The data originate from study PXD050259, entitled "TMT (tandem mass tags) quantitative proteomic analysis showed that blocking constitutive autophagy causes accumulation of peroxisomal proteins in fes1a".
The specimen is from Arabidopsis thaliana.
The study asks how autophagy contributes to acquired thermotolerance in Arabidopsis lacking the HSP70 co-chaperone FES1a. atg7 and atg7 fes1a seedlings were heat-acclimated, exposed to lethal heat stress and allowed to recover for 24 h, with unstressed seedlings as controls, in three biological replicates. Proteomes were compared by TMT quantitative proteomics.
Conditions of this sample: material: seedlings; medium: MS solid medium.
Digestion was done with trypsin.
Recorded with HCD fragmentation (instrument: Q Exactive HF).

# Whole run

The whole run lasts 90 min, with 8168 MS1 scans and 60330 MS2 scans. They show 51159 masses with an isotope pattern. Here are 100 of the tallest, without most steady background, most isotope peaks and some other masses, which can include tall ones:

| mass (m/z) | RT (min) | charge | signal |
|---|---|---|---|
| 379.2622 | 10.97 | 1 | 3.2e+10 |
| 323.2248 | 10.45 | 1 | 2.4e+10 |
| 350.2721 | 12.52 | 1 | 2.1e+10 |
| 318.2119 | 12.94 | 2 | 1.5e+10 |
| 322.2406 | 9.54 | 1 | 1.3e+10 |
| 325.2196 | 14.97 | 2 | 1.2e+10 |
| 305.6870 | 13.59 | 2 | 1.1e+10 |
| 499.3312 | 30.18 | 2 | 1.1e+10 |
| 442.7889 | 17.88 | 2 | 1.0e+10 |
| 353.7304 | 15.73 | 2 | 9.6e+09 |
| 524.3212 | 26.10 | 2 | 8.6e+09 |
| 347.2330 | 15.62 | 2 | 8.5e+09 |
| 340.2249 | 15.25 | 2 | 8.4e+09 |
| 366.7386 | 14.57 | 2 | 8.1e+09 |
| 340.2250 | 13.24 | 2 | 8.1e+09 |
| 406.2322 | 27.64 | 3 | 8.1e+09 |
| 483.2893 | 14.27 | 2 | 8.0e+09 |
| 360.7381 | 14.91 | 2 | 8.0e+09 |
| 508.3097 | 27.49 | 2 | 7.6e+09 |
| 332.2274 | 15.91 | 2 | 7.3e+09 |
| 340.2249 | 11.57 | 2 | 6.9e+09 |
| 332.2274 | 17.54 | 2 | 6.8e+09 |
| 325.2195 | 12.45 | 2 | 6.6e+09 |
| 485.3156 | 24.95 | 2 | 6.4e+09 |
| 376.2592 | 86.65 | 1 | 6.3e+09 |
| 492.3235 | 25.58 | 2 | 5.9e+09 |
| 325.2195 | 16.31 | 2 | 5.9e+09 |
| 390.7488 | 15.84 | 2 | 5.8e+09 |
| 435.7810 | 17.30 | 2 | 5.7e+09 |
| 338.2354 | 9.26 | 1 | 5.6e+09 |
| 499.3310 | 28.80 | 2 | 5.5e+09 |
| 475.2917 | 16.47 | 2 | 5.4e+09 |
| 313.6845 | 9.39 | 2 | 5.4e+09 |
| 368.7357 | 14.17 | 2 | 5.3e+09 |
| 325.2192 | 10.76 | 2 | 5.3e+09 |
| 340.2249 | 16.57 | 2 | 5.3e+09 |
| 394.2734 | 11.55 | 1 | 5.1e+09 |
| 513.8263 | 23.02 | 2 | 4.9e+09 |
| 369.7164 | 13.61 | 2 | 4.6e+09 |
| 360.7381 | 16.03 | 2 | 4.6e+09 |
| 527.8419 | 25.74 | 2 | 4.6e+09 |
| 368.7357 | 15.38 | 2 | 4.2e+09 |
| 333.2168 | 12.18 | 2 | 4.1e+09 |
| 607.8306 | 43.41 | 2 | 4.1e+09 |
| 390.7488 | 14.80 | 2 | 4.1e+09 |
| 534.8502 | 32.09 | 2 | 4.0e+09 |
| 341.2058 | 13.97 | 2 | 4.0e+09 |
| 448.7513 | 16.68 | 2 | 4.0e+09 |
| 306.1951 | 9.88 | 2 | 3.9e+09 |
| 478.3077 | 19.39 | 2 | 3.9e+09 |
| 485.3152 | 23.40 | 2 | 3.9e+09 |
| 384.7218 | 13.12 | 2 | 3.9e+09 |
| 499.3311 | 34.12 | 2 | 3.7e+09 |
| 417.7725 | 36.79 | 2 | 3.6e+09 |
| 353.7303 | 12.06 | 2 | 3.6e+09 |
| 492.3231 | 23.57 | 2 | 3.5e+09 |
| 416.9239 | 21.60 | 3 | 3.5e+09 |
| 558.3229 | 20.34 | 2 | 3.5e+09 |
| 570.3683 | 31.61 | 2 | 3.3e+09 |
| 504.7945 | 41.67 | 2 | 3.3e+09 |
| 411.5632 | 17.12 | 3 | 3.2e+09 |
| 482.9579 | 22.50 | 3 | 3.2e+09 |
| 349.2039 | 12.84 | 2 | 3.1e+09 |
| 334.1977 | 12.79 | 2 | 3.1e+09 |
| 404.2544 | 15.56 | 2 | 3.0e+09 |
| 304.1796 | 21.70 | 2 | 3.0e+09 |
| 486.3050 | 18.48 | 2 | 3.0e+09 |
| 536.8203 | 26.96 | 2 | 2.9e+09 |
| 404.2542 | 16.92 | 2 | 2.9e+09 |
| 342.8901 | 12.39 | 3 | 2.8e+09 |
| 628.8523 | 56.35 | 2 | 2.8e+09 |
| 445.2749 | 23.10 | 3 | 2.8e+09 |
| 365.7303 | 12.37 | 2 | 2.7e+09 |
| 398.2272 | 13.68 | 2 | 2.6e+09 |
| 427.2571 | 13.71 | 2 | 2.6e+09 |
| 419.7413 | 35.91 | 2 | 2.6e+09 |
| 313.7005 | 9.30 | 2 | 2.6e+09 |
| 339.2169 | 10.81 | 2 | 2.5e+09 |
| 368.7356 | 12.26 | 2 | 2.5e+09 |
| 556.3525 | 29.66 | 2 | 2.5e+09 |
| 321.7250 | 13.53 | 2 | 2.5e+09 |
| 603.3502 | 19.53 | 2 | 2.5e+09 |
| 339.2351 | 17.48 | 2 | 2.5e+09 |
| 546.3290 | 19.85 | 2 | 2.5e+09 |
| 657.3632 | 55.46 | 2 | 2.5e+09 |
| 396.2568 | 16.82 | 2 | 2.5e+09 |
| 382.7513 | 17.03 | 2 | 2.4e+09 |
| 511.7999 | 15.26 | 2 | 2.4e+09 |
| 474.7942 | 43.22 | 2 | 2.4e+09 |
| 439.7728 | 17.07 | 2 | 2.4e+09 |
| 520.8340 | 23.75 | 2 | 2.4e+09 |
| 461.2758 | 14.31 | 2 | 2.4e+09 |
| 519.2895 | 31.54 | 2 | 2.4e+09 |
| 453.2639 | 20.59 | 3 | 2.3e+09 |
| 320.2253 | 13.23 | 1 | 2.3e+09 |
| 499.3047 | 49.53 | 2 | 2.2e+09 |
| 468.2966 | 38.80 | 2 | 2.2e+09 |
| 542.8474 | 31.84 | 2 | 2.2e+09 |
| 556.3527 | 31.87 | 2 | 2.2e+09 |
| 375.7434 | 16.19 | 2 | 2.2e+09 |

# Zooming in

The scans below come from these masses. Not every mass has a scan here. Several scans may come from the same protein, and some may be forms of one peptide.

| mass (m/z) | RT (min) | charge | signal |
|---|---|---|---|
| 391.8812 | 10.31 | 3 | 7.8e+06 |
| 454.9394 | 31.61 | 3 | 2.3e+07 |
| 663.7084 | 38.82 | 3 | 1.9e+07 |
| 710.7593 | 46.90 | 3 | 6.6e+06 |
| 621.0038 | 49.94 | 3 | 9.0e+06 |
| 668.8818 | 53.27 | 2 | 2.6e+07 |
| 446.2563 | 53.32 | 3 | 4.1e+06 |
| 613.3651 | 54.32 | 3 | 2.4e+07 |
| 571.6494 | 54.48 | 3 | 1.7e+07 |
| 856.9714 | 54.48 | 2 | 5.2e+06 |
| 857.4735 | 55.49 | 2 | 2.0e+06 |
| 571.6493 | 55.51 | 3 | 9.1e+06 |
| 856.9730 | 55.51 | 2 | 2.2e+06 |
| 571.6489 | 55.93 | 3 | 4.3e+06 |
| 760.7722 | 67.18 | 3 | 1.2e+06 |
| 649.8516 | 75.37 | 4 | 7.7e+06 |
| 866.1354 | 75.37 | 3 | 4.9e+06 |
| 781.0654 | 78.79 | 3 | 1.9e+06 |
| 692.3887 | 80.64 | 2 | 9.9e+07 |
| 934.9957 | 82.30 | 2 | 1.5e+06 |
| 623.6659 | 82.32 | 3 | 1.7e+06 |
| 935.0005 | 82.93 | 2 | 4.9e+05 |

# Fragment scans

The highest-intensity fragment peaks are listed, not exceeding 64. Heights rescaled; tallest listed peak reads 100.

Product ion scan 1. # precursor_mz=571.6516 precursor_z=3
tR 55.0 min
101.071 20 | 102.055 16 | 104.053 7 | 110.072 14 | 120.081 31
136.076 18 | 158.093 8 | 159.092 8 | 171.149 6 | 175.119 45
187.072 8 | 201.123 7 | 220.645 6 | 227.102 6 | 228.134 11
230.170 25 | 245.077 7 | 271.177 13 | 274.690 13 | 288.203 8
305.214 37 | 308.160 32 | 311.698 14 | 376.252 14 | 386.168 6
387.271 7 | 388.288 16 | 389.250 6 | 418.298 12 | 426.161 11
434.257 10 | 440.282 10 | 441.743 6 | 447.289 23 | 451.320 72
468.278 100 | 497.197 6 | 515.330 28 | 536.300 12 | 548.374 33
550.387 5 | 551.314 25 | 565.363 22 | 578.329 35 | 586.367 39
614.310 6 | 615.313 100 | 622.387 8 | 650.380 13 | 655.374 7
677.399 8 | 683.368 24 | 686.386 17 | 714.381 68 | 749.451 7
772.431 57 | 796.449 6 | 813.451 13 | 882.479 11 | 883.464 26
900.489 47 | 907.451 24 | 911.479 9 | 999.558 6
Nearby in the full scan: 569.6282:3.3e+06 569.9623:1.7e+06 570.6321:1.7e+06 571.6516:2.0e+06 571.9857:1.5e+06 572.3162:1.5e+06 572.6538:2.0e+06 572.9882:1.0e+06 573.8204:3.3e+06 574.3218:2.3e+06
What each peak is: y1 = 175.119, y2 = 288.203, y3 = 387.271, y5 = 515.330, y6 = 586.367, y8 = 772.431, y9 = 900.489, y10 = 999.558, b1 = 468.278, b2 = 615.313, b3 = 714.381, b4 = 813.451, y1-NH3 = 158.093, y2-NH3 = 271.177, y9-H2O = 882.479, y9-NH3 = 883.464, y9-H2O²⁺ = 441.743, b2-CH4SO = 551.314, b3-CH4SO = 650.380, b4-CH4SO = 749.451, a1 = 440.282, a3 = 686.386, internal GE = 187.072, internal VQ = 228.134, internal QGEA = 386.168, Imm-Q = 101.071, Imm-E = 102.055, Imm-M = 104.053, Imm-Y = 136.076, cleaved tag = 305.214
Sequences that fit:
#1 (+304.21)-YM(+15.99)VVQGEAGAVIR, secure, 99%
Source protein: Profilin-2 (PRF2, Q42418)

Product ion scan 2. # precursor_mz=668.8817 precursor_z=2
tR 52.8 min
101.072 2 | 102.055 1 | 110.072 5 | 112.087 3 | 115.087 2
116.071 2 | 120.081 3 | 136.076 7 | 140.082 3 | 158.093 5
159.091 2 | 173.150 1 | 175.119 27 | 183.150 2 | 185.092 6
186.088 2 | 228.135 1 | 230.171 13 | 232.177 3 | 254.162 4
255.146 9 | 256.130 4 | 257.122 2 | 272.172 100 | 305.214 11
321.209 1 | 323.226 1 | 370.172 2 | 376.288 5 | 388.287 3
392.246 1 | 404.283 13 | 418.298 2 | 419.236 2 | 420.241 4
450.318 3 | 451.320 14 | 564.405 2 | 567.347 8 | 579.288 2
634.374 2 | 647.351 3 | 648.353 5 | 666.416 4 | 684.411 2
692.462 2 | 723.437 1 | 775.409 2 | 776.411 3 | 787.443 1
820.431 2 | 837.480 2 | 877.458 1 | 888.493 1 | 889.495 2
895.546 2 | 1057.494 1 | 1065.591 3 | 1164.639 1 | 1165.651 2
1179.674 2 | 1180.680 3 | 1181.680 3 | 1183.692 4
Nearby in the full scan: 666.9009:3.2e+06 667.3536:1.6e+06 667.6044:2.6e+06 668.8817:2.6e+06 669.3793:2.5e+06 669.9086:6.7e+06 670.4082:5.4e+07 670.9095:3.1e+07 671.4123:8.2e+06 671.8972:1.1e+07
What each peak is: y1 = 175.119, y2 = 272.172, b1 = 404.283, b2 = 567.347, b3 = 666.416, b4 = 723.437, b5 = 837.480, b7 = 1065.591, y1-NH3 = 158.093, y2-H2O = 254.162, y2-NH3 = 255.146, y3-NH3 = 370.172, a1 = 376.288, internal NL = 228.135, Imm-R-NH3 = 112.087, Imm-Y = 136.076, cleaved tag = 305.214
Sequences that fit:
#1 (+304.21)-VYVGNLDPR, secure, 99%
Source protein: Serine/arginine-rich splicing factor RSZ22 (RSZ22, O81126) (or a close relative)

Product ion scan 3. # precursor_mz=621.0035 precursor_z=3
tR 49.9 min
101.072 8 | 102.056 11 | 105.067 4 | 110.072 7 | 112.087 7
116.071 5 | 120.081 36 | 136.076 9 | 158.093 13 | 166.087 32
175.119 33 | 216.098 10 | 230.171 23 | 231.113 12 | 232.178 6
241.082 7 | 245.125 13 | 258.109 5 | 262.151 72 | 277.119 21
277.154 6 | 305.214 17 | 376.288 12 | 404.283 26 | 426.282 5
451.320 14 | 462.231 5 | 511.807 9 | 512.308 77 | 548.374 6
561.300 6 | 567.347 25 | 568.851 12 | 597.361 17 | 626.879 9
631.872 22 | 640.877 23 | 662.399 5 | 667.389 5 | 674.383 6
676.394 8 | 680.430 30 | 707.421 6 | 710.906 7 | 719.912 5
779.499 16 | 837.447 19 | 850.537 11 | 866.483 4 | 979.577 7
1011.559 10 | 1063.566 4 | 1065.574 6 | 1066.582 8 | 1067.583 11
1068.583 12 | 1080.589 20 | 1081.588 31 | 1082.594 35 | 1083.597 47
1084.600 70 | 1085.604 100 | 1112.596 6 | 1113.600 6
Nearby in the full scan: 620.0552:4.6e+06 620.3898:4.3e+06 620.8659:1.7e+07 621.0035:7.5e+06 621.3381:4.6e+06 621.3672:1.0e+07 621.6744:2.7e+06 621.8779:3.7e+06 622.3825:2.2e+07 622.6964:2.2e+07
What each peak is: y1 = 166.087, b2²⁺ = 426.282, b4²⁺ = 512.308, b5²⁺ = 568.851, b6²⁺ = 597.361, b7²⁺ = 640.877, b8²⁺ = 676.394, b9²⁺ = 719.912, y2-H2O = 277.119, b7-H2O²⁺ = 631.872, b8-H2O²⁺ = 667.389, b9-H2O²⁺ = 710.906, internal GSA = 216.098, Imm-Q = 101.072, Imm-E = 102.056, Imm-F = 120.081, cleaved tag = 305.214
Sequences that fit:
#1 (+304.21)-NK(+304.21)GDIGSASQEF, secure, 99%
Source protein: Probable histone H2AXa (At1g08880, O04848) (or a close relative)

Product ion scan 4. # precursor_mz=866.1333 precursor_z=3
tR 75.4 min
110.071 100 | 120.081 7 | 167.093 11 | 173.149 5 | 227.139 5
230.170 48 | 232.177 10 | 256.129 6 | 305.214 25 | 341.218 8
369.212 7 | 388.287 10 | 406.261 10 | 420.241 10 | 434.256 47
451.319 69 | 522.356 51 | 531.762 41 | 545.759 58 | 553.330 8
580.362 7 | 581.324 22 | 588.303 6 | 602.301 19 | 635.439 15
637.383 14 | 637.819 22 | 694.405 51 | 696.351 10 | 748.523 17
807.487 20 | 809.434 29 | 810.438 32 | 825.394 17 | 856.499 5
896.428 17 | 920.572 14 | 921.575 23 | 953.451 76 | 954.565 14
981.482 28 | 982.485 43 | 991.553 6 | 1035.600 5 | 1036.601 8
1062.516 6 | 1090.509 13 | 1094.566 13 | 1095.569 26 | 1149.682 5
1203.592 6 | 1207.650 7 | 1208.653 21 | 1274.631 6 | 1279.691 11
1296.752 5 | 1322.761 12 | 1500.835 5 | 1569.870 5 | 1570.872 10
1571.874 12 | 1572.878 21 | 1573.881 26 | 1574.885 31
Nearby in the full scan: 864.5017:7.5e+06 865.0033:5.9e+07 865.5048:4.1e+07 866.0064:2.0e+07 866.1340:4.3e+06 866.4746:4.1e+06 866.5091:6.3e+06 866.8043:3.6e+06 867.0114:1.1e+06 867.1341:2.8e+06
What each peak is: y1 = 451.319, y2 = 580.362, y3 = 637.383, y4 = 694.405, y5 = 807.487, y6 = 954.565, y10 = 1322.761, b1 = 420.241, b3 = 696.351, b4 = 825.394, b5 = 896.428, b6 = 953.451, b7 = 1090.509, b7²⁺ = 545.759, b8 = 1203.592, b8²⁺ = 602.301, b9 = 1274.631, b9²⁺ = 637.819, a7 = 1062.516, internal PTG = 256.129, internal PTGL = 369.212, Imm-H = 110.071, Imm-F = 120.081, cleaved tag = 305.214
Sequences that fit:
#1 (+304.21)-DFEEAGHLAPTGLFLGGEK(+304.21), secure, 99%
Source protein: Profilin-2 (PRF2, Q42418)

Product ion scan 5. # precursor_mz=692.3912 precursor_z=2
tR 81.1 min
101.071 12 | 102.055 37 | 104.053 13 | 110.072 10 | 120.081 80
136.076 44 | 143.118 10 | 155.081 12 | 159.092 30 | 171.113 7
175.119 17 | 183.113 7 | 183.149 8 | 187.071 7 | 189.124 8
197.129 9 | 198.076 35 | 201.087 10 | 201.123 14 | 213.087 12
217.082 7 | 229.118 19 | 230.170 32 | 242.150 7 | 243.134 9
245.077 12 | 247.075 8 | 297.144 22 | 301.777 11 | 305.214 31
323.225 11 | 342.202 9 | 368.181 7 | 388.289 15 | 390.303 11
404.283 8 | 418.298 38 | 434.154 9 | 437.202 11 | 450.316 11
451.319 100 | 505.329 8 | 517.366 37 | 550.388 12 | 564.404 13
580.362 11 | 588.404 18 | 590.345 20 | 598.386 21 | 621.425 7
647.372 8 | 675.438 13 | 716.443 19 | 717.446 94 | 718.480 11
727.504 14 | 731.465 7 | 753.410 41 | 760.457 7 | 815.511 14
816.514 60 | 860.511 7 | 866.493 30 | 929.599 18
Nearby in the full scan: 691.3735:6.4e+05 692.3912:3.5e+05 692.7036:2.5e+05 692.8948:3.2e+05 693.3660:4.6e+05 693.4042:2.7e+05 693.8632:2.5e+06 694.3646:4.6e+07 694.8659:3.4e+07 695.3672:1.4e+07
What each peak is: y2 = 189.124, b1 = 418.298, b3 = 590.345, b4 = 753.410, b5 = 866.493, y2-H2O = 171.113, a1 = 390.303, Imm-E = 102.055, Imm-Y = 136.076, cleaved tag = 305.214
Sequences that fit:
#1 (+304.21)-LGDYLIESGL, probable, 95%
Source protein: Profilin-2 (PRF2, Q42418)

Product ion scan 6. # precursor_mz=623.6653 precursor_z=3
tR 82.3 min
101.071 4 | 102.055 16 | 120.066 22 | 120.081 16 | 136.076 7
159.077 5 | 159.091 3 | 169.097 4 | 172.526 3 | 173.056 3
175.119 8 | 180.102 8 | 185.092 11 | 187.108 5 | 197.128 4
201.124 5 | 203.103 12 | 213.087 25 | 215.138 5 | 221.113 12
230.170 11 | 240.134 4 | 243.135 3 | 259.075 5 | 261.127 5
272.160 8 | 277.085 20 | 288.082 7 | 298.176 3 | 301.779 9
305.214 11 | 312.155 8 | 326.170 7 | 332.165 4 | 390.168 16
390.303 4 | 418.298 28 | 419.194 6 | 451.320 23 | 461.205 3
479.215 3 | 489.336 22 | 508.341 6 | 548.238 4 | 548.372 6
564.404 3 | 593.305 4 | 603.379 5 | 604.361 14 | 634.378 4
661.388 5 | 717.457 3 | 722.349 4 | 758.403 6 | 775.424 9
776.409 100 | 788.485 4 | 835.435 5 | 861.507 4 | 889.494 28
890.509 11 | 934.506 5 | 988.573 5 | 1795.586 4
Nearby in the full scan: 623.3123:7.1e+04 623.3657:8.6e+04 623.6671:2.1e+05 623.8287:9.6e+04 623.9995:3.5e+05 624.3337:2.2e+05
What each peak is: y1 = 120.066, y2 = 221.113, b1 = 418.298, b2 = 489.336, b3 = 604.361, b4 = 661.388, b5 = 776.409, b6 = 889.494, y1-H2O = 102.055, y2-H2O = 203.103, b5-H2O = 758.403, a1 = 390.303, internal SA = 159.077, internal VS-H2O = 169.097, internal N(+0.98)G = 173.056, internal VS = 187.108, internal LT-H2O = 197.128, internal LT = 215.138, internal EL = 243.135, internal M(+15.99)E-H2O = 259.075, internal IM(+15.99) = 261.127, internal SAI = 272.160, internal M(+15.99)E = 277.085, internal N(+0.98)GD = 288.082, internal AIM(+15.99) = 332.165, internal IM(+15.99)E = 390.168, internal SAIM(+15.99) = 419.194, internal AIM(+15.99)E = 461.205, cleaved tag = 305.214
Sequences that fit:
#1 (+304.21)-LAN(+0.98)GDIVSAIM(+15.99)ELTT, secure, 98%
Source protein: Nascent polypeptide-associated complex subunit alpha-like protein 3 (At5g13850, Q6ICZ8)

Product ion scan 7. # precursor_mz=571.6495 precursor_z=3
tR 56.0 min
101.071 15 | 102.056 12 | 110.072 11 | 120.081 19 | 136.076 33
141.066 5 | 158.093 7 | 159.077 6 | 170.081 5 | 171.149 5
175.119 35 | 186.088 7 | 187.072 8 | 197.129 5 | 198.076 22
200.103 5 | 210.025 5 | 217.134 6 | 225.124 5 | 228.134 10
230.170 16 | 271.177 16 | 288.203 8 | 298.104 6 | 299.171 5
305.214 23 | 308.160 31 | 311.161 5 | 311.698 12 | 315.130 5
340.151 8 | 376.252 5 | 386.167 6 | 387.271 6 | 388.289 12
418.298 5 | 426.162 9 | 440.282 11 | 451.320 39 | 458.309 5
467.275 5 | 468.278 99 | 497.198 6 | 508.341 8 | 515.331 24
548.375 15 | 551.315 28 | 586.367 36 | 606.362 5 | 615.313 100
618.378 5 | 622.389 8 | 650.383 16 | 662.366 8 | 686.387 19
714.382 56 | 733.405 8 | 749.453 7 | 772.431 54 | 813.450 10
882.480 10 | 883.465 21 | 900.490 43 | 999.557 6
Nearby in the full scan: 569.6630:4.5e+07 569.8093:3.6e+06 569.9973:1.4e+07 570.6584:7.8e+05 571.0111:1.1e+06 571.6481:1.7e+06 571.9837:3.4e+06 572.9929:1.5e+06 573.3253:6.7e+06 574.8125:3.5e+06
The same precursor as scan 1. Shared peaks include that scan's y1, y2, y3, y5, y6, y8, y9 and y10.
What each peak is: y1 = 175.119, y2 = 288.203, y3 = 387.271, y4 = 458.309, y5 = 515.331, y6 = 586.367, y8 = 772.431, y9 = 900.490, y10 = 999.557, b1 = 468.278, b2 = 615.313, b3 = 714.382, b4 = 813.450, y1-NH3 = 158.093, y2-NH3 = 271.177, y9-H2O = 882.480, y9-NH3 = 883.465, b2-CH4SO = 551.315, b3-CH4SO = 650.383, b4-CH4SO = 749.453, a1 = 440.282, a3 = 686.387, internal GE-CO = 159.077, internal QG = 186.088, internal GE = 187.072, internal AGA = 200.103, internal VQ = 228.134, internal AGAV = 299.171, internal QGE = 315.130, internal QGEA = 386.167, Imm-Q = 101.071, Imm-E = 102.056, Imm-Y = 136.076, cleaved tag = 305.214
Sequences that fit:
#1 (+304.21)-YM(+15.99)VVQGEAGAVIR, secure, 99%
Source protein: Profilin-2 (PRF2, Q42418)

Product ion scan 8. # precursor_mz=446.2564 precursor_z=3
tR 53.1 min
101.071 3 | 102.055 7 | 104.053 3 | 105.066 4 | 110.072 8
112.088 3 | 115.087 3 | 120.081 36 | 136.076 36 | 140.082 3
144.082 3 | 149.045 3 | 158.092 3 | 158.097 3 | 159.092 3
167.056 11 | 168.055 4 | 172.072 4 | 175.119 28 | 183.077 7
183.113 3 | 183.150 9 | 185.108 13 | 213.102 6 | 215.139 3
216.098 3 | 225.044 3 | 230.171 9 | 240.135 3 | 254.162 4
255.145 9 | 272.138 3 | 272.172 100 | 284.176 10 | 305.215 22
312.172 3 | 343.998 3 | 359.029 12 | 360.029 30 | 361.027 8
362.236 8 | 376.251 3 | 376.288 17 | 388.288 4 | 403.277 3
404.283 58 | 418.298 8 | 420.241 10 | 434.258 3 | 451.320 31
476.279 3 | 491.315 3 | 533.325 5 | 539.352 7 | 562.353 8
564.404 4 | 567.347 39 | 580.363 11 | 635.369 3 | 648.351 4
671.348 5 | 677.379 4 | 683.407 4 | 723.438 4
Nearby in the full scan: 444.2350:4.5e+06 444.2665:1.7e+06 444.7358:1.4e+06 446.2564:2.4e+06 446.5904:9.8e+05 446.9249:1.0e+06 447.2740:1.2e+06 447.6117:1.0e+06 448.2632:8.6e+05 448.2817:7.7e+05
Same neutral mass as scan 2, in a different charge state and at about the same time. The peaks in common include that scan's b1, b2, b4, y1 and y2.
What each peak is: y1 = 175.119, y2 = 272.172, y6 = 671.348, b1 = 404.283, b2 = 567.347, b4 = 723.438, y1-NH3 = 158.092, y2-H2O = 254.162, y2-NH3 = 255.145, a1 = 376.288, a2 = 539.352, internal GN = 172.072, Imm-R-NH3 = 112.088, Imm-Y = 136.076, cleaved tag = 305.215
Sequences that fit:
#1 (+304.21)-VYVGNLDPR, secure, 99%
Source protein: Serine/arginine-rich splicing factor RSZ22 (RSZ22, O81126) (or a close relative)

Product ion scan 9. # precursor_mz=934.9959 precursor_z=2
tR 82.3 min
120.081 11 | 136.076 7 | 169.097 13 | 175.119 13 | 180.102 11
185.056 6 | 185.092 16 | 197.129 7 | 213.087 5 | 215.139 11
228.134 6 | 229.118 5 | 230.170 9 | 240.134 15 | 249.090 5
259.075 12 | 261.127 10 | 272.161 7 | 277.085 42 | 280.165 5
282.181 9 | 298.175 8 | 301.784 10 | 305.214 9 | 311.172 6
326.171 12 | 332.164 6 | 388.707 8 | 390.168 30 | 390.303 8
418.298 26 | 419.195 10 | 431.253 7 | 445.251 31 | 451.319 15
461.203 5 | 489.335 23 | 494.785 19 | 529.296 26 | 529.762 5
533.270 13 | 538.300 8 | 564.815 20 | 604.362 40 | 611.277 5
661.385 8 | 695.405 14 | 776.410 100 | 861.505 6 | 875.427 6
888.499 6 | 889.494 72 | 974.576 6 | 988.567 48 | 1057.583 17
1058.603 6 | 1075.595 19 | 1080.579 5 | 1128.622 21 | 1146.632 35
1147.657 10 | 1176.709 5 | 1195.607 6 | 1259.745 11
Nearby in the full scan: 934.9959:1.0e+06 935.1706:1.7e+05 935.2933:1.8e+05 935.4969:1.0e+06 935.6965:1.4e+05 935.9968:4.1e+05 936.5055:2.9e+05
Same neutral mass as scan 6, in a different charge state and at about the same time. The peaks in common include that scan's b1, b2, b3, b4, b5 and b6.
What each peak is: b1 = 418.298, b2 = 489.335, b3 = 604.362, b4 = 661.385, b5 = 776.410, b6 = 889.494, b7 = 988.567, b8 = 1075.595, b9 = 1146.632, b8-H2O = 1057.583, b9-H2O = 1128.622, a1 = 390.303, internal LT-H2O = 197.129, internal LT = 215.139, internal DI = 229.118, internal M(+15.99)E-CO = 249.090, internal M(+15.99)E-H2O = 259.075, internal IM(+15.99) = 261.127, internal SAI = 272.161, internal M(+15.99)E = 277.085, internal AIM(+15.99) = 332.164, internal IM(+15.99)E = 390.168, internal SAIM(+15.99) = 419.195, internal AIM(+15.99)E = 461.203, cleaved tag = 305.214
Sequences that fit:
#1 (+304.21)-LAN(+0.98)GDIVSAIM(+15.99)ELTT, secure, 99%
Source protein: Nascent polypeptide-associated complex subunit alpha-like protein 3 (At5g13850, Q6ICZ8)

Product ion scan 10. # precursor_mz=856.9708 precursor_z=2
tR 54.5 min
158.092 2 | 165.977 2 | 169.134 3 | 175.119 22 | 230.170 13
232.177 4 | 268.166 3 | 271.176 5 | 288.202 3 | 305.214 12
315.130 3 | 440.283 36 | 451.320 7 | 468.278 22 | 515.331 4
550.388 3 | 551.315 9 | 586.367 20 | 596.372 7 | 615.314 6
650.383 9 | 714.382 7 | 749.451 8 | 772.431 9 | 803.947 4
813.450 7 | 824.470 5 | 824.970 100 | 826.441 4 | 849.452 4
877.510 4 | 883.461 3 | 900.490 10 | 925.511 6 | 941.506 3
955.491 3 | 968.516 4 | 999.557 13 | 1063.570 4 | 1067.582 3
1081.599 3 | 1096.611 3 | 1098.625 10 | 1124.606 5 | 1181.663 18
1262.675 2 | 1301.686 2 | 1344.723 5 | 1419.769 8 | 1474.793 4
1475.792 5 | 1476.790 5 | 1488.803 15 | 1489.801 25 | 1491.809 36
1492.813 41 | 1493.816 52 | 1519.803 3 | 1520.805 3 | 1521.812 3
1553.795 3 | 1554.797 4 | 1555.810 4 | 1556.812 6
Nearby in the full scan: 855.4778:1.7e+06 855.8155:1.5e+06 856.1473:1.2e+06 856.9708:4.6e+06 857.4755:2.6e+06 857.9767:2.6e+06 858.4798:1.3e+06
The same neutral mass as scan 7, in a different charge state, but 2 min earlier. Recurring here: that scan's b4, y1, y2, y5, y6, y8, y9 and y10.
What each peak is: y1 = 175.119, y2 = 288.202, y5 = 515.331, y6 = 586.367, y8 = 772.431, y9 = 900.490, y10 = 999.557, y11 = 1098.625, b1 = 468.278, b2 = 615.314, b3 = 714.382, b4 = 813.450, b5 = 941.506, y1-NH3 = 158.092, y2-NH3 = 271.176, y9-NH3 = 883.461, y11-NH3 = 1081.599, y12-CH4SO = 1181.663, b2-CH4SO = 551.315, b3-CH4SO = 650.383, b4-CH4SO = 749.451, b5-CH4SO = 877.510, b7-CH4SO = 1063.570, b10-CH4SO = 1262.675, b12-H2O = 1520.805, a1 = 440.283, p-CH4SO²⁺ = 824.970, internal QGE = 315.130, cleaved tag = 305.214, b12-H2O M+1 = 1521.812
Sequences that fit:
#1 (+304.21)-YM(+15.99)VVQGEAGAVIR, secure, 99%
Source protein: Profilin-2 (PRF2, Q42418)

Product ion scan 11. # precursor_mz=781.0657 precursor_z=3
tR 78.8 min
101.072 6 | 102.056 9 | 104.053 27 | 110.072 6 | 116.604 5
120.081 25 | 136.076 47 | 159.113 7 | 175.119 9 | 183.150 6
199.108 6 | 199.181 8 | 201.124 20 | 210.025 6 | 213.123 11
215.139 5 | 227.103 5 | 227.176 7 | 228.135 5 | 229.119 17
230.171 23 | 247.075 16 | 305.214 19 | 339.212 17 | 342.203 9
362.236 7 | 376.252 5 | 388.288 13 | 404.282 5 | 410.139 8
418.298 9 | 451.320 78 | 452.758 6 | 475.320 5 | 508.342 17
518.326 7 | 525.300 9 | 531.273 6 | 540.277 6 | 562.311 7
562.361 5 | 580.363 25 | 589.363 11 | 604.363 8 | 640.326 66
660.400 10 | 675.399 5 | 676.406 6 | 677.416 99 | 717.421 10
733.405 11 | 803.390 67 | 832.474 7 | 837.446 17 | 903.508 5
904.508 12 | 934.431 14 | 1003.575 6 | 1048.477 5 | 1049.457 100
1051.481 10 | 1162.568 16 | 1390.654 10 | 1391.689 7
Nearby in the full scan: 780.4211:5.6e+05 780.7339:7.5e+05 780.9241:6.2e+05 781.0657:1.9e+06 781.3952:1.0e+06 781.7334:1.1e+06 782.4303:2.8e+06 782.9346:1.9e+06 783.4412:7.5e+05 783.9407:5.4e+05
What each peak is: y1 = 451.320, y2 = 580.363, y3 = 677.416, y3²⁺ = 339.212, y4 = 837.446, b1 = 362.236, b2 = 525.300, b3 = 640.326, b4 = 803.390, b5 = 934.431, b6 = 1049.457, b9 = 1390.654, internal PE-CO = 199.108, internal LL-CO = 199.181, internal DL-CO = 201.124, internal PE = 227.103, internal LL = 227.176, internal DL = 229.119, internal MD = 247.075, internal DLL = 342.203, internal DYM = 410.139, Imm-E = 102.056, Imm-M = 104.053, Imm-Y = 136.076, cleaved tag = 305.214
Sequences that fit:
#1 (+304.21)-GYDYMDLLDLC(+57.02)PEK(+304.21) isolated at M+1, secure, 99%
Source protein: Acireductone dioxygenase 4 (ARD4, Q8H185)

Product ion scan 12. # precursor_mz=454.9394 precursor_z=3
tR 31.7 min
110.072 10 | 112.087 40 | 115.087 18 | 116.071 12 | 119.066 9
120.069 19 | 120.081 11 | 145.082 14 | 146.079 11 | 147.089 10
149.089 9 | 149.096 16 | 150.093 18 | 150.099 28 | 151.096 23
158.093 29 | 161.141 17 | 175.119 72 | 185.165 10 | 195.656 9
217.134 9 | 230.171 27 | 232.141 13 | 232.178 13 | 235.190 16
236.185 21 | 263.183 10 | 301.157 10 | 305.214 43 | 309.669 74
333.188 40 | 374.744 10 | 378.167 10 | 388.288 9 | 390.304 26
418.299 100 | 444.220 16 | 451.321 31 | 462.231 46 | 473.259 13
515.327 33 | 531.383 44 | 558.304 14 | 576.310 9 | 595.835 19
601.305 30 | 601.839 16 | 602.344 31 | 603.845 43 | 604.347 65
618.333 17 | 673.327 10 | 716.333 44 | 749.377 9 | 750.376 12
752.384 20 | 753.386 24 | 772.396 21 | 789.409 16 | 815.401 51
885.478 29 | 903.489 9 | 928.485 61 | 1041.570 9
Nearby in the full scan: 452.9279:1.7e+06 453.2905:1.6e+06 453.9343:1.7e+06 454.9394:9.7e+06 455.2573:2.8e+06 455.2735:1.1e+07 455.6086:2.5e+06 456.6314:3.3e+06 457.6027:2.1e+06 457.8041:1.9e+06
What each peak is: y1 = 175.119, y2 = 232.141, y3 = 333.188, y4 = 462.231, y5 = 618.333, y5²⁺ = 309.669, y8²⁺ = 473.259, b1 = 418.299, b2 = 531.383, y1-NH3 = 158.093, y4-H2O = 444.220, y5-NH3 = 601.305, y5-NH3²⁺ = 301.157, y6-NH3 = 716.333, y7-NH3 = 815.401, y8-NH3 = 928.485, a1 = 390.304, Imm-R-NH3 = 112.087, cleaved tag = 305.214
Sequences that fit:
#1 (+304.21)-IIVDRETGR, secure, 99%
Source protein: Glycine-rich RNA-binding protein 5, mitochondrial (RBG5, Q9C909)

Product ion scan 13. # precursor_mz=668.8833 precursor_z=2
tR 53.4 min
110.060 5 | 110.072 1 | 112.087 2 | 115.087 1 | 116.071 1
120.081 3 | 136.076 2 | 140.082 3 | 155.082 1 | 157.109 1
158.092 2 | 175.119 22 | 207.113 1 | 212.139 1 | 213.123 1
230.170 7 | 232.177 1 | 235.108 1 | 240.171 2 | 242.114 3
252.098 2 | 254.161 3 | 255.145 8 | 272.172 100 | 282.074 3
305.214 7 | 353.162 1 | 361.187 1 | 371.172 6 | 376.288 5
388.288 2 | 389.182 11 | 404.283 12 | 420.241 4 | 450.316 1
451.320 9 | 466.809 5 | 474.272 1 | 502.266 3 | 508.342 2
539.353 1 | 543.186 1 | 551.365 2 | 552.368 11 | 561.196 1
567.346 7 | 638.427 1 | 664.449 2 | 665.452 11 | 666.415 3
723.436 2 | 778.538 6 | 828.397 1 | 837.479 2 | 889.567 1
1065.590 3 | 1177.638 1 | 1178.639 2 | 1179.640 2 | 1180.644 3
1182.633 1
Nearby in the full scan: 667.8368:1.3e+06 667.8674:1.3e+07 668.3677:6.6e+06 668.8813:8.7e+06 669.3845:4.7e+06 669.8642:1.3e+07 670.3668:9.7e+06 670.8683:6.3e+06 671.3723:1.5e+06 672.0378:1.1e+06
The same precursor as scan 2. The peaks in common include scan 2's b1, b2, b3, b4, b5, b7, y1 and y2.
What each peak is: y1 = 175.119, y2 = 272.172, b1 = 404.283, b2 = 567.346, b3 = 666.415, b4 = 723.436, b5 = 837.479, b7 = 1065.590, y1-H2O = 157.109, y1-NH3 = 158.092, y2-H2O = 254.161, y2-NH3 = 255.145, a1 = 376.288, a2 = 539.353, Imm-R-NH3 = 112.087, Imm-Y = 136.076, cleaved tag = 305.214
Sequences that fit:
#1 (+304.21)-VYVGNLDPR, secure, 99%
Source protein: Serine/arginine-rich splicing factor RSZ22 (RSZ22, O81126) (or a close relative)

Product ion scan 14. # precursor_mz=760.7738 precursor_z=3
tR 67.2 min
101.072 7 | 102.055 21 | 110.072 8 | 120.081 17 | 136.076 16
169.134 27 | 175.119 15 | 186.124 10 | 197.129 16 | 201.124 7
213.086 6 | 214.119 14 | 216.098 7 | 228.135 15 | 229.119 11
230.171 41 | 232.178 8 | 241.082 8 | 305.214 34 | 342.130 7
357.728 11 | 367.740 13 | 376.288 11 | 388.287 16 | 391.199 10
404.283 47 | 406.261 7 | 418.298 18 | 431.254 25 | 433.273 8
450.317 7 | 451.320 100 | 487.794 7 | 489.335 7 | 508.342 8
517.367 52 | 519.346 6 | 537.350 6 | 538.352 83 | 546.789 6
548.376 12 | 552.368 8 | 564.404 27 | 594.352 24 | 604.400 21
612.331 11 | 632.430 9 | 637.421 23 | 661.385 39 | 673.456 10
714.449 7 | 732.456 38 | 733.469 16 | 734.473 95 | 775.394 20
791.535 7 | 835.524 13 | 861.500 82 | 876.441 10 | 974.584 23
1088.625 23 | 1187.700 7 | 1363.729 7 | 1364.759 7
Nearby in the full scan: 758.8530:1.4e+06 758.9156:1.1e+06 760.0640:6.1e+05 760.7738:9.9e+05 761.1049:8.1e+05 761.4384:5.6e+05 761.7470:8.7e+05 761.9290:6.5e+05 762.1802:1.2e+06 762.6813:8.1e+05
What each peak is: y1 = 451.320, y2 = 538.352, y3 = 637.421, y4 = 734.473, y4²⁺ = 367.740, y5 = 835.524, b1 = 404.283, b2 = 517.367, b3 = 604.400, b4 = 732.456, b5 = 861.500, b6 = 974.584, b7 = 1088.625, b8 = 1187.700, b4-H2O = 714.449, a1 = 376.288, internal PV-CO = 169.134, internal NV-CO = 186.124, internal PV = 197.129, internal IS = 201.124, internal NV = 214.119, internal SQ = 216.098, internal LN = 228.135, internal VE = 229.119, Imm-Q = 101.072, Imm-E = 102.055, cleaved tag = 305.214
Sequences that fit:
#1 (+304.21)-VISQELNVEETPVSK(+304.21), secure, 99%
Source protein: CBS domain-containing protein CBSCBSPB1 (CBSCBSPB1, Q9FMV3)

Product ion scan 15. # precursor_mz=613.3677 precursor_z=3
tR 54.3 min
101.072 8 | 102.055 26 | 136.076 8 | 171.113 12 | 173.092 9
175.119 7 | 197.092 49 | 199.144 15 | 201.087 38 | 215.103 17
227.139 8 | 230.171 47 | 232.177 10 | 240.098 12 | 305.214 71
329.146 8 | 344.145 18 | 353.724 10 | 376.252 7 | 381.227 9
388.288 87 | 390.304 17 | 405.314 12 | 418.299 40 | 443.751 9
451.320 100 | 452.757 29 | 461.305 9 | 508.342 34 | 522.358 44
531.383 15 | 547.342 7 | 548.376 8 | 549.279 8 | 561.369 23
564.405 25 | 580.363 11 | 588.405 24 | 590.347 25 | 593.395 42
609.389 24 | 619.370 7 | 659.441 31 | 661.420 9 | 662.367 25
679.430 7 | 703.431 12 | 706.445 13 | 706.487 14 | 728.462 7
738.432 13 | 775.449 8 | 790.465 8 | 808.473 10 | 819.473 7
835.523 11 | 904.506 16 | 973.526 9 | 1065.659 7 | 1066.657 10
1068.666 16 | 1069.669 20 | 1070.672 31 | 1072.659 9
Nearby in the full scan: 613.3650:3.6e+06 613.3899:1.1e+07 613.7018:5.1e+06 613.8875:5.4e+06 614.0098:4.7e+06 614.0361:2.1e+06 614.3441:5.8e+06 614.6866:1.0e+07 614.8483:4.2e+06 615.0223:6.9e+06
What each peak is: y1 = 451.320, y2 = 522.358, y3 = 593.395, y5 = 835.523, b2 = 215.103, b3 = 344.145, b5 = 904.506, b5²⁺ = 452.757, b2-H2O = 197.092, b5-H2O²⁺ = 443.751, internal AEQ = 329.146, internal K(+304.21)VE = 661.420, Imm-Q = 101.072, Imm-E = 102.055, cleaved tag = 305.214
Sequences that fit:
#1 (+42.01)-TAEQK(+304.21)VELAAK(+304.21), secure, 99%
Source protein: Nascent polypeptide-associated complex subunit alpha-like protein 3 (At5g13850, Q6ICZ8)

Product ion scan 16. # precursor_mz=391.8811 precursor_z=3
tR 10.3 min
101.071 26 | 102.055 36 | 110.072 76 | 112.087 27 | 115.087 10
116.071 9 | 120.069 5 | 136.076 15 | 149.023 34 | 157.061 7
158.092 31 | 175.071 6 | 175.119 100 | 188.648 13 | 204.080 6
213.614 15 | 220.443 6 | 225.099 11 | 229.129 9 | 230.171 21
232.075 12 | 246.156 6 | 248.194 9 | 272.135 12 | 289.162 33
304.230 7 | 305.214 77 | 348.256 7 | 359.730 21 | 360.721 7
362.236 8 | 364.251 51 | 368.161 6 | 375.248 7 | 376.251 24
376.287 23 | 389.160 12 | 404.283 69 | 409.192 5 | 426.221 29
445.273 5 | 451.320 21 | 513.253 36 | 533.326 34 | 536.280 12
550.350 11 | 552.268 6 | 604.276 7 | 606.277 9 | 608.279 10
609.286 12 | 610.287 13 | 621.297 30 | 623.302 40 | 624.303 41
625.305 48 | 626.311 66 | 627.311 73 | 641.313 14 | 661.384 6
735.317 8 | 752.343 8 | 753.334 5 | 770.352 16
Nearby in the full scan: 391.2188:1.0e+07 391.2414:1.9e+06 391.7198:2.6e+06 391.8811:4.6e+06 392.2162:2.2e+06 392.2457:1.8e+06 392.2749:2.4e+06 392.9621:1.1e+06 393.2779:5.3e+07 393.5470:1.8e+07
What each peak is: y1 = 175.119, y2 = 289.162, y3 = 426.221, y3²⁺ = 213.614, y4 = 513.253, y5 = 641.313, y6 = 770.352, b1 = 404.283, b2 = 533.326, b3 = 661.384, y1-NH3 = 158.092, y2-NH3 = 272.135, y3-NH3 = 409.192, y5-H2O = 623.302, y6-H2O = 752.343, y6-NH3 = 753.334, a1 = 376.287, Imm-Q = 101.071, Imm-E = 102.055, Imm-H = 110.072, Imm-R-NH3 = 112.087, cleaved tag = 305.214
Sequences that fit:
#1 (+304.21)-VEQSHNR, secure, 99%
Source protein: Serine/arginine-rich splicing factor RSZ22 (RSZ22, O81126) (or a close relative)

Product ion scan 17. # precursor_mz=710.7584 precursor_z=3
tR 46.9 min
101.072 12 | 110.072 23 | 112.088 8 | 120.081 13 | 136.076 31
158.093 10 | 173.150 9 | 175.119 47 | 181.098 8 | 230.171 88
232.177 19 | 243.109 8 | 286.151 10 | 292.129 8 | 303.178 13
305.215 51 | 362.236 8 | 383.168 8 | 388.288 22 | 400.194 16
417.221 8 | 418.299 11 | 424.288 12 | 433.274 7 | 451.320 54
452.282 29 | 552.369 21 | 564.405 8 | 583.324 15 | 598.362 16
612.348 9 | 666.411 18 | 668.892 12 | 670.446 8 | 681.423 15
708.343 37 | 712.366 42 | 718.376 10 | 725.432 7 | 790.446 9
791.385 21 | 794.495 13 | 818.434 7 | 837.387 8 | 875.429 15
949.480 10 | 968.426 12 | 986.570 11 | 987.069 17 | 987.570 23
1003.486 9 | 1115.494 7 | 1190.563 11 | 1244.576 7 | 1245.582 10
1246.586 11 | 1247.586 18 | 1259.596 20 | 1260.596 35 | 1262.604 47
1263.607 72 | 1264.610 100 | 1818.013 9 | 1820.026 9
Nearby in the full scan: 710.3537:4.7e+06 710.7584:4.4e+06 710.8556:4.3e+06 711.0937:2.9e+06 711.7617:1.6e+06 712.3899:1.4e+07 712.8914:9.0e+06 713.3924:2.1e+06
What each peak is: y1 = 451.320, y2 = 552.369, y4 = 794.495, y6²⁺ = 670.446, b1 = 362.236, b2 = 433.274, b5 = 791.385, b6²⁺ = 612.348, b7²⁺ = 668.892, b8²⁺ = 725.432, cleaved tag = 305.215
Sequences that fit:
#1 (+304.21)-GANEDK(+304.21)LIETK(+304.21), probable, 90%
Source protein: Ribosome biogenesis protein BOP1 homolog (BOP1, F4IH25)

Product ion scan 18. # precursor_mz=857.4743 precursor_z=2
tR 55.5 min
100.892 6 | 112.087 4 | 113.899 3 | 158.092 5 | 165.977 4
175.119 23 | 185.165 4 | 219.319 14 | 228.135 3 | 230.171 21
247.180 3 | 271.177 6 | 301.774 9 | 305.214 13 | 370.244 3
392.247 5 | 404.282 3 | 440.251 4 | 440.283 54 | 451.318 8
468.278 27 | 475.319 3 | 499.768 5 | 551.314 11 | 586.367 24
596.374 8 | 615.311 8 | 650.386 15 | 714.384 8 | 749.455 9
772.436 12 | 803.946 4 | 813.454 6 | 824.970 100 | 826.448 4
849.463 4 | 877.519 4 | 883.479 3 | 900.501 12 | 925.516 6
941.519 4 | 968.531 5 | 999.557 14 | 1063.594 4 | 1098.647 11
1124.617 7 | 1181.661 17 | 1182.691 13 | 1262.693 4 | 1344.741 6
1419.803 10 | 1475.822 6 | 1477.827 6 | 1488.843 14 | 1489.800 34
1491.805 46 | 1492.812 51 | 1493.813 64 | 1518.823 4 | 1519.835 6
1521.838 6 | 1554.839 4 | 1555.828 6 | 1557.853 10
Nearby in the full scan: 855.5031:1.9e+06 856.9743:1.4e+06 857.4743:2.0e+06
What each peak is: y1 = 175.119, y6 = 586.367, y8 = 772.436, y9 = 900.501, y10 = 999.557, y11 = 1098.647, b1 = 468.278, b2 = 615.311, b3 = 714.384, b4 = 813.454, b5 = 941.519, y1-NH3 = 158.092, y2-NH3 = 271.177, y3-NH3 = 370.244, y9-NH3 = 883.479, y12-CH4SO = 1181.661, b2-CH4SO = 551.314, b3-CH4SO = 650.386, b4-CH4SO = 749.455, b5-CH4SO = 877.519, a1 = 440.283, p-CH4SO²⁺ = 824.970, internal GAV = 228.135, Imm-R-NH3 = 112.087, cleaved tag = 305.214
Sequences that fit:
#1 (+304.21)-YM(+15.99)VVQGEAGAVIR isolated at M+1, secure, 99%
Source protein: Profilin-2 (PRF2, Q42418)

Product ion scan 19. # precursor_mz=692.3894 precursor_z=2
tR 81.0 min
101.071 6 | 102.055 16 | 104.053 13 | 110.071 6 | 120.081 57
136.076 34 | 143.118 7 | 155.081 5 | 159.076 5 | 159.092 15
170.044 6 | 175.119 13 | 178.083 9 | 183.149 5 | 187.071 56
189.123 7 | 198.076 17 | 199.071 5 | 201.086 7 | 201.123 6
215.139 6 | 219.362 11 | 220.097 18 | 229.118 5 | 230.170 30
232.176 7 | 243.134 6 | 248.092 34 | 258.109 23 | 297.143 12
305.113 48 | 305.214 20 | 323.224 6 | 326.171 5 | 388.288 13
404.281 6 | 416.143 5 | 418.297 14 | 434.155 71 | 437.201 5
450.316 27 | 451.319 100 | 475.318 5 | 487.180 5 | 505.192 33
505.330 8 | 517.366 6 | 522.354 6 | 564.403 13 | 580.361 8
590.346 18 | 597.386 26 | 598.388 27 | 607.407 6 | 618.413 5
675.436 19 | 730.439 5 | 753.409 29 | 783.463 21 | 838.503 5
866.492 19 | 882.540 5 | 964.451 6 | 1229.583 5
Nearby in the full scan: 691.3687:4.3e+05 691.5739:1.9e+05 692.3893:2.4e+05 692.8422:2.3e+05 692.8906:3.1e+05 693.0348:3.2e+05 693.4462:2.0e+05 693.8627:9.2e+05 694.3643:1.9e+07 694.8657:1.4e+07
The same precursor as scan 5 and at about the same time. Shared peaks include scan 5's b1, b3, b4, b5 and y2.
What each peak is: y2 = 189.123, b1 = 418.297, b2 = 475.318, b3 = 590.346, b4 = 753.409, b5 = 866.492, a5 = 838.503, Imm-E = 102.055, Imm-Y = 136.076, cleaved tag = 305.214
Sequences that fit:
#1 (+304.21)-LGDYLIESGL, probable, 90%
Source protein: Profilin-2 (PRF2, Q42418)

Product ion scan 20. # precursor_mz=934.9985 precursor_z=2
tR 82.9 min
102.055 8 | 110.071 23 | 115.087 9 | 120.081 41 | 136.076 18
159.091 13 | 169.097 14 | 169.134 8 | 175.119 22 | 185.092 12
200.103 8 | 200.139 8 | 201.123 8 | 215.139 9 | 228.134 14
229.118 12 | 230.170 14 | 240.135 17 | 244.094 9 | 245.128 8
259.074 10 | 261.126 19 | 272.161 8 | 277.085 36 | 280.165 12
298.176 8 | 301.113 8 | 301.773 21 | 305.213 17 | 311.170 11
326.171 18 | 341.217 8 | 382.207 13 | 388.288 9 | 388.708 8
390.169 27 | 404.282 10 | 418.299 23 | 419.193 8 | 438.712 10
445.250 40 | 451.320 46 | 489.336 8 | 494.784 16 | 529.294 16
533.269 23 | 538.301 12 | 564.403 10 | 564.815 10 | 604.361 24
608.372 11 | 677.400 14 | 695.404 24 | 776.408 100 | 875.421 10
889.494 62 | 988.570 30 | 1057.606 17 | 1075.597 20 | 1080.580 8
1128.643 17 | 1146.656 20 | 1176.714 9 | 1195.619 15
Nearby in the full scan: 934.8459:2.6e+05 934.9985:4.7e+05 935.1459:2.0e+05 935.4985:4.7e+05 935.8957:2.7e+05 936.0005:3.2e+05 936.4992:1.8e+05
Same precursor as scan 9. The peaks in common include that scan's b1, b2, b3, b5, b6, b7 and b8.
What each peak is: b1 = 418.299, b2 = 489.336, b3 = 604.361, b5 = 776.408, b6 = 889.494, b7 = 988.570, b8 = 1075.597, y1-H2O = 102.055, internal AN(+0.98)G = 244.094, internal SAI = 272.161, internal IM(+15.99)E = 390.169, internal SAIM(+15.99) = 419.193, cleaved tag = 305.213
Sequences that fit:
#1 (+304.21)-LAN(+0.98)GDIVSAIM(+15.99)ELTT, secure, 98%
Source protein: Nascent polypeptide-associated complex subunit alpha-like protein 3 (At5g13850, Q6ICZ8)

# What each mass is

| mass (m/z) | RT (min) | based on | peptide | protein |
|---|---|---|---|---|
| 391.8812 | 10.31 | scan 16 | (+304.21)-VEQSHNR | RSZ22 (or a close relative) |
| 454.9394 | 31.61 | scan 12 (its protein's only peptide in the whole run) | (+304.21)-IIVDRETGR | RBG5 (rests on one peptide) |
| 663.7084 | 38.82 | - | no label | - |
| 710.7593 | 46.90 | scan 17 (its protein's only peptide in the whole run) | (+304.21)-GANEDK(+304.21)LIETK(+304.21) | BOP1 (rests on one peptide) |
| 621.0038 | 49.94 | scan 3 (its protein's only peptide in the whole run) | (+304.21)-NK(+304.21)GDIGSASQEF | At1g08880 (or a close relative) (rests on one peptide) |
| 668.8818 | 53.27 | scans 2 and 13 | (+304.21)-VYVGNLDPR | RSZ22 (or a close relative) |
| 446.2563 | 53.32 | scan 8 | (+304.21)-VYVGNLDPR | RSZ22 (or a close relative) |
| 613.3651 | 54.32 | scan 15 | (+42.01)-TAEQK(+304.21)VELAAK(+304.21) | At5g13850 |
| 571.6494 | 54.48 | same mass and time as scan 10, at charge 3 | (+304.21)-YM(+15.99)VVQGEAGAVIR | PRF2 |
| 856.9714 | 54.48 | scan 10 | (+304.21)-YM(+15.99)VVQGEAGAVIR | PRF2 |
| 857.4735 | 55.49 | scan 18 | (+304.21)-YM(+15.99)VVQGEAGAVIR isolated at M+1 | PRF2 |
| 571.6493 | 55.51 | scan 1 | (+304.21)-YM(+15.99)VVQGEAGAVIR | PRF2 |
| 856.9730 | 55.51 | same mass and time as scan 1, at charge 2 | (+304.21)-YM(+15.99)VVQGEAGAVIR | PRF2 |
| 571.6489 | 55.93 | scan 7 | (+304.21)-YM(+15.99)VVQGEAGAVIR | PRF2 |
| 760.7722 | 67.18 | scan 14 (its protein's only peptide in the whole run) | (+304.21)-VISQELNVEETPVSK(+304.21) | CBSCBSPB1 (rests on one peptide) |
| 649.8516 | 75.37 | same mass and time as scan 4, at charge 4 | (+304.21)-DFEEAGHLAPTGLFLGGEK(+304.21) | PRF2 |
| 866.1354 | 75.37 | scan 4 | (+304.21)-DFEEAGHLAPTGLFLGGEK(+304.21) | PRF2 |
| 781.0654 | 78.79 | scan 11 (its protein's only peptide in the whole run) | (+304.21)-GYDYMDLLDLC(+57.02)PEK(+304.21) isolated at M+1 | ARD4 (rests on one peptide) |
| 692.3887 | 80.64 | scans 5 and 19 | (+304.21)-LGDYLIESGL | PRF2 |
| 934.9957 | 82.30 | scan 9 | (+304.21)-LAN(+0.98)GDIVSAIM(+15.99)ELTT | At5g13850 |
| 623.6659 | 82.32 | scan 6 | (+304.21)-LAN(+0.98)GDIVSAIM(+15.99)ELTT | At5g13850 |
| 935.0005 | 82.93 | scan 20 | (+304.21)-LAN(+0.98)GDIVSAIM(+15.99)ELTT | At5g13850 |

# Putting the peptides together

- Scans 1, 4, 5, 7, 10, 18 and 19: 3 peptides of Profilin-2 (PRF2, Q42418). These scans cover residues 53-84 and 122-131 of its 131 residues.
- Scans 2, 8, 13 and 16: 2 peptides of Serine/arginine-rich splicing factor RSZ22 (RSZ22, O81126). These scans cover residues 4-12 and 66-72 of its 200 residues. Each could also come from a close relative.
- Scans 6, 9, 15 and 20: 2 peptides of Nascent polypeptide-associated complex subunit alpha-like protein 3 (At5g13850, Q6ICZ8). These scans cover residues 2-12 and 190-204 of its 204 residues.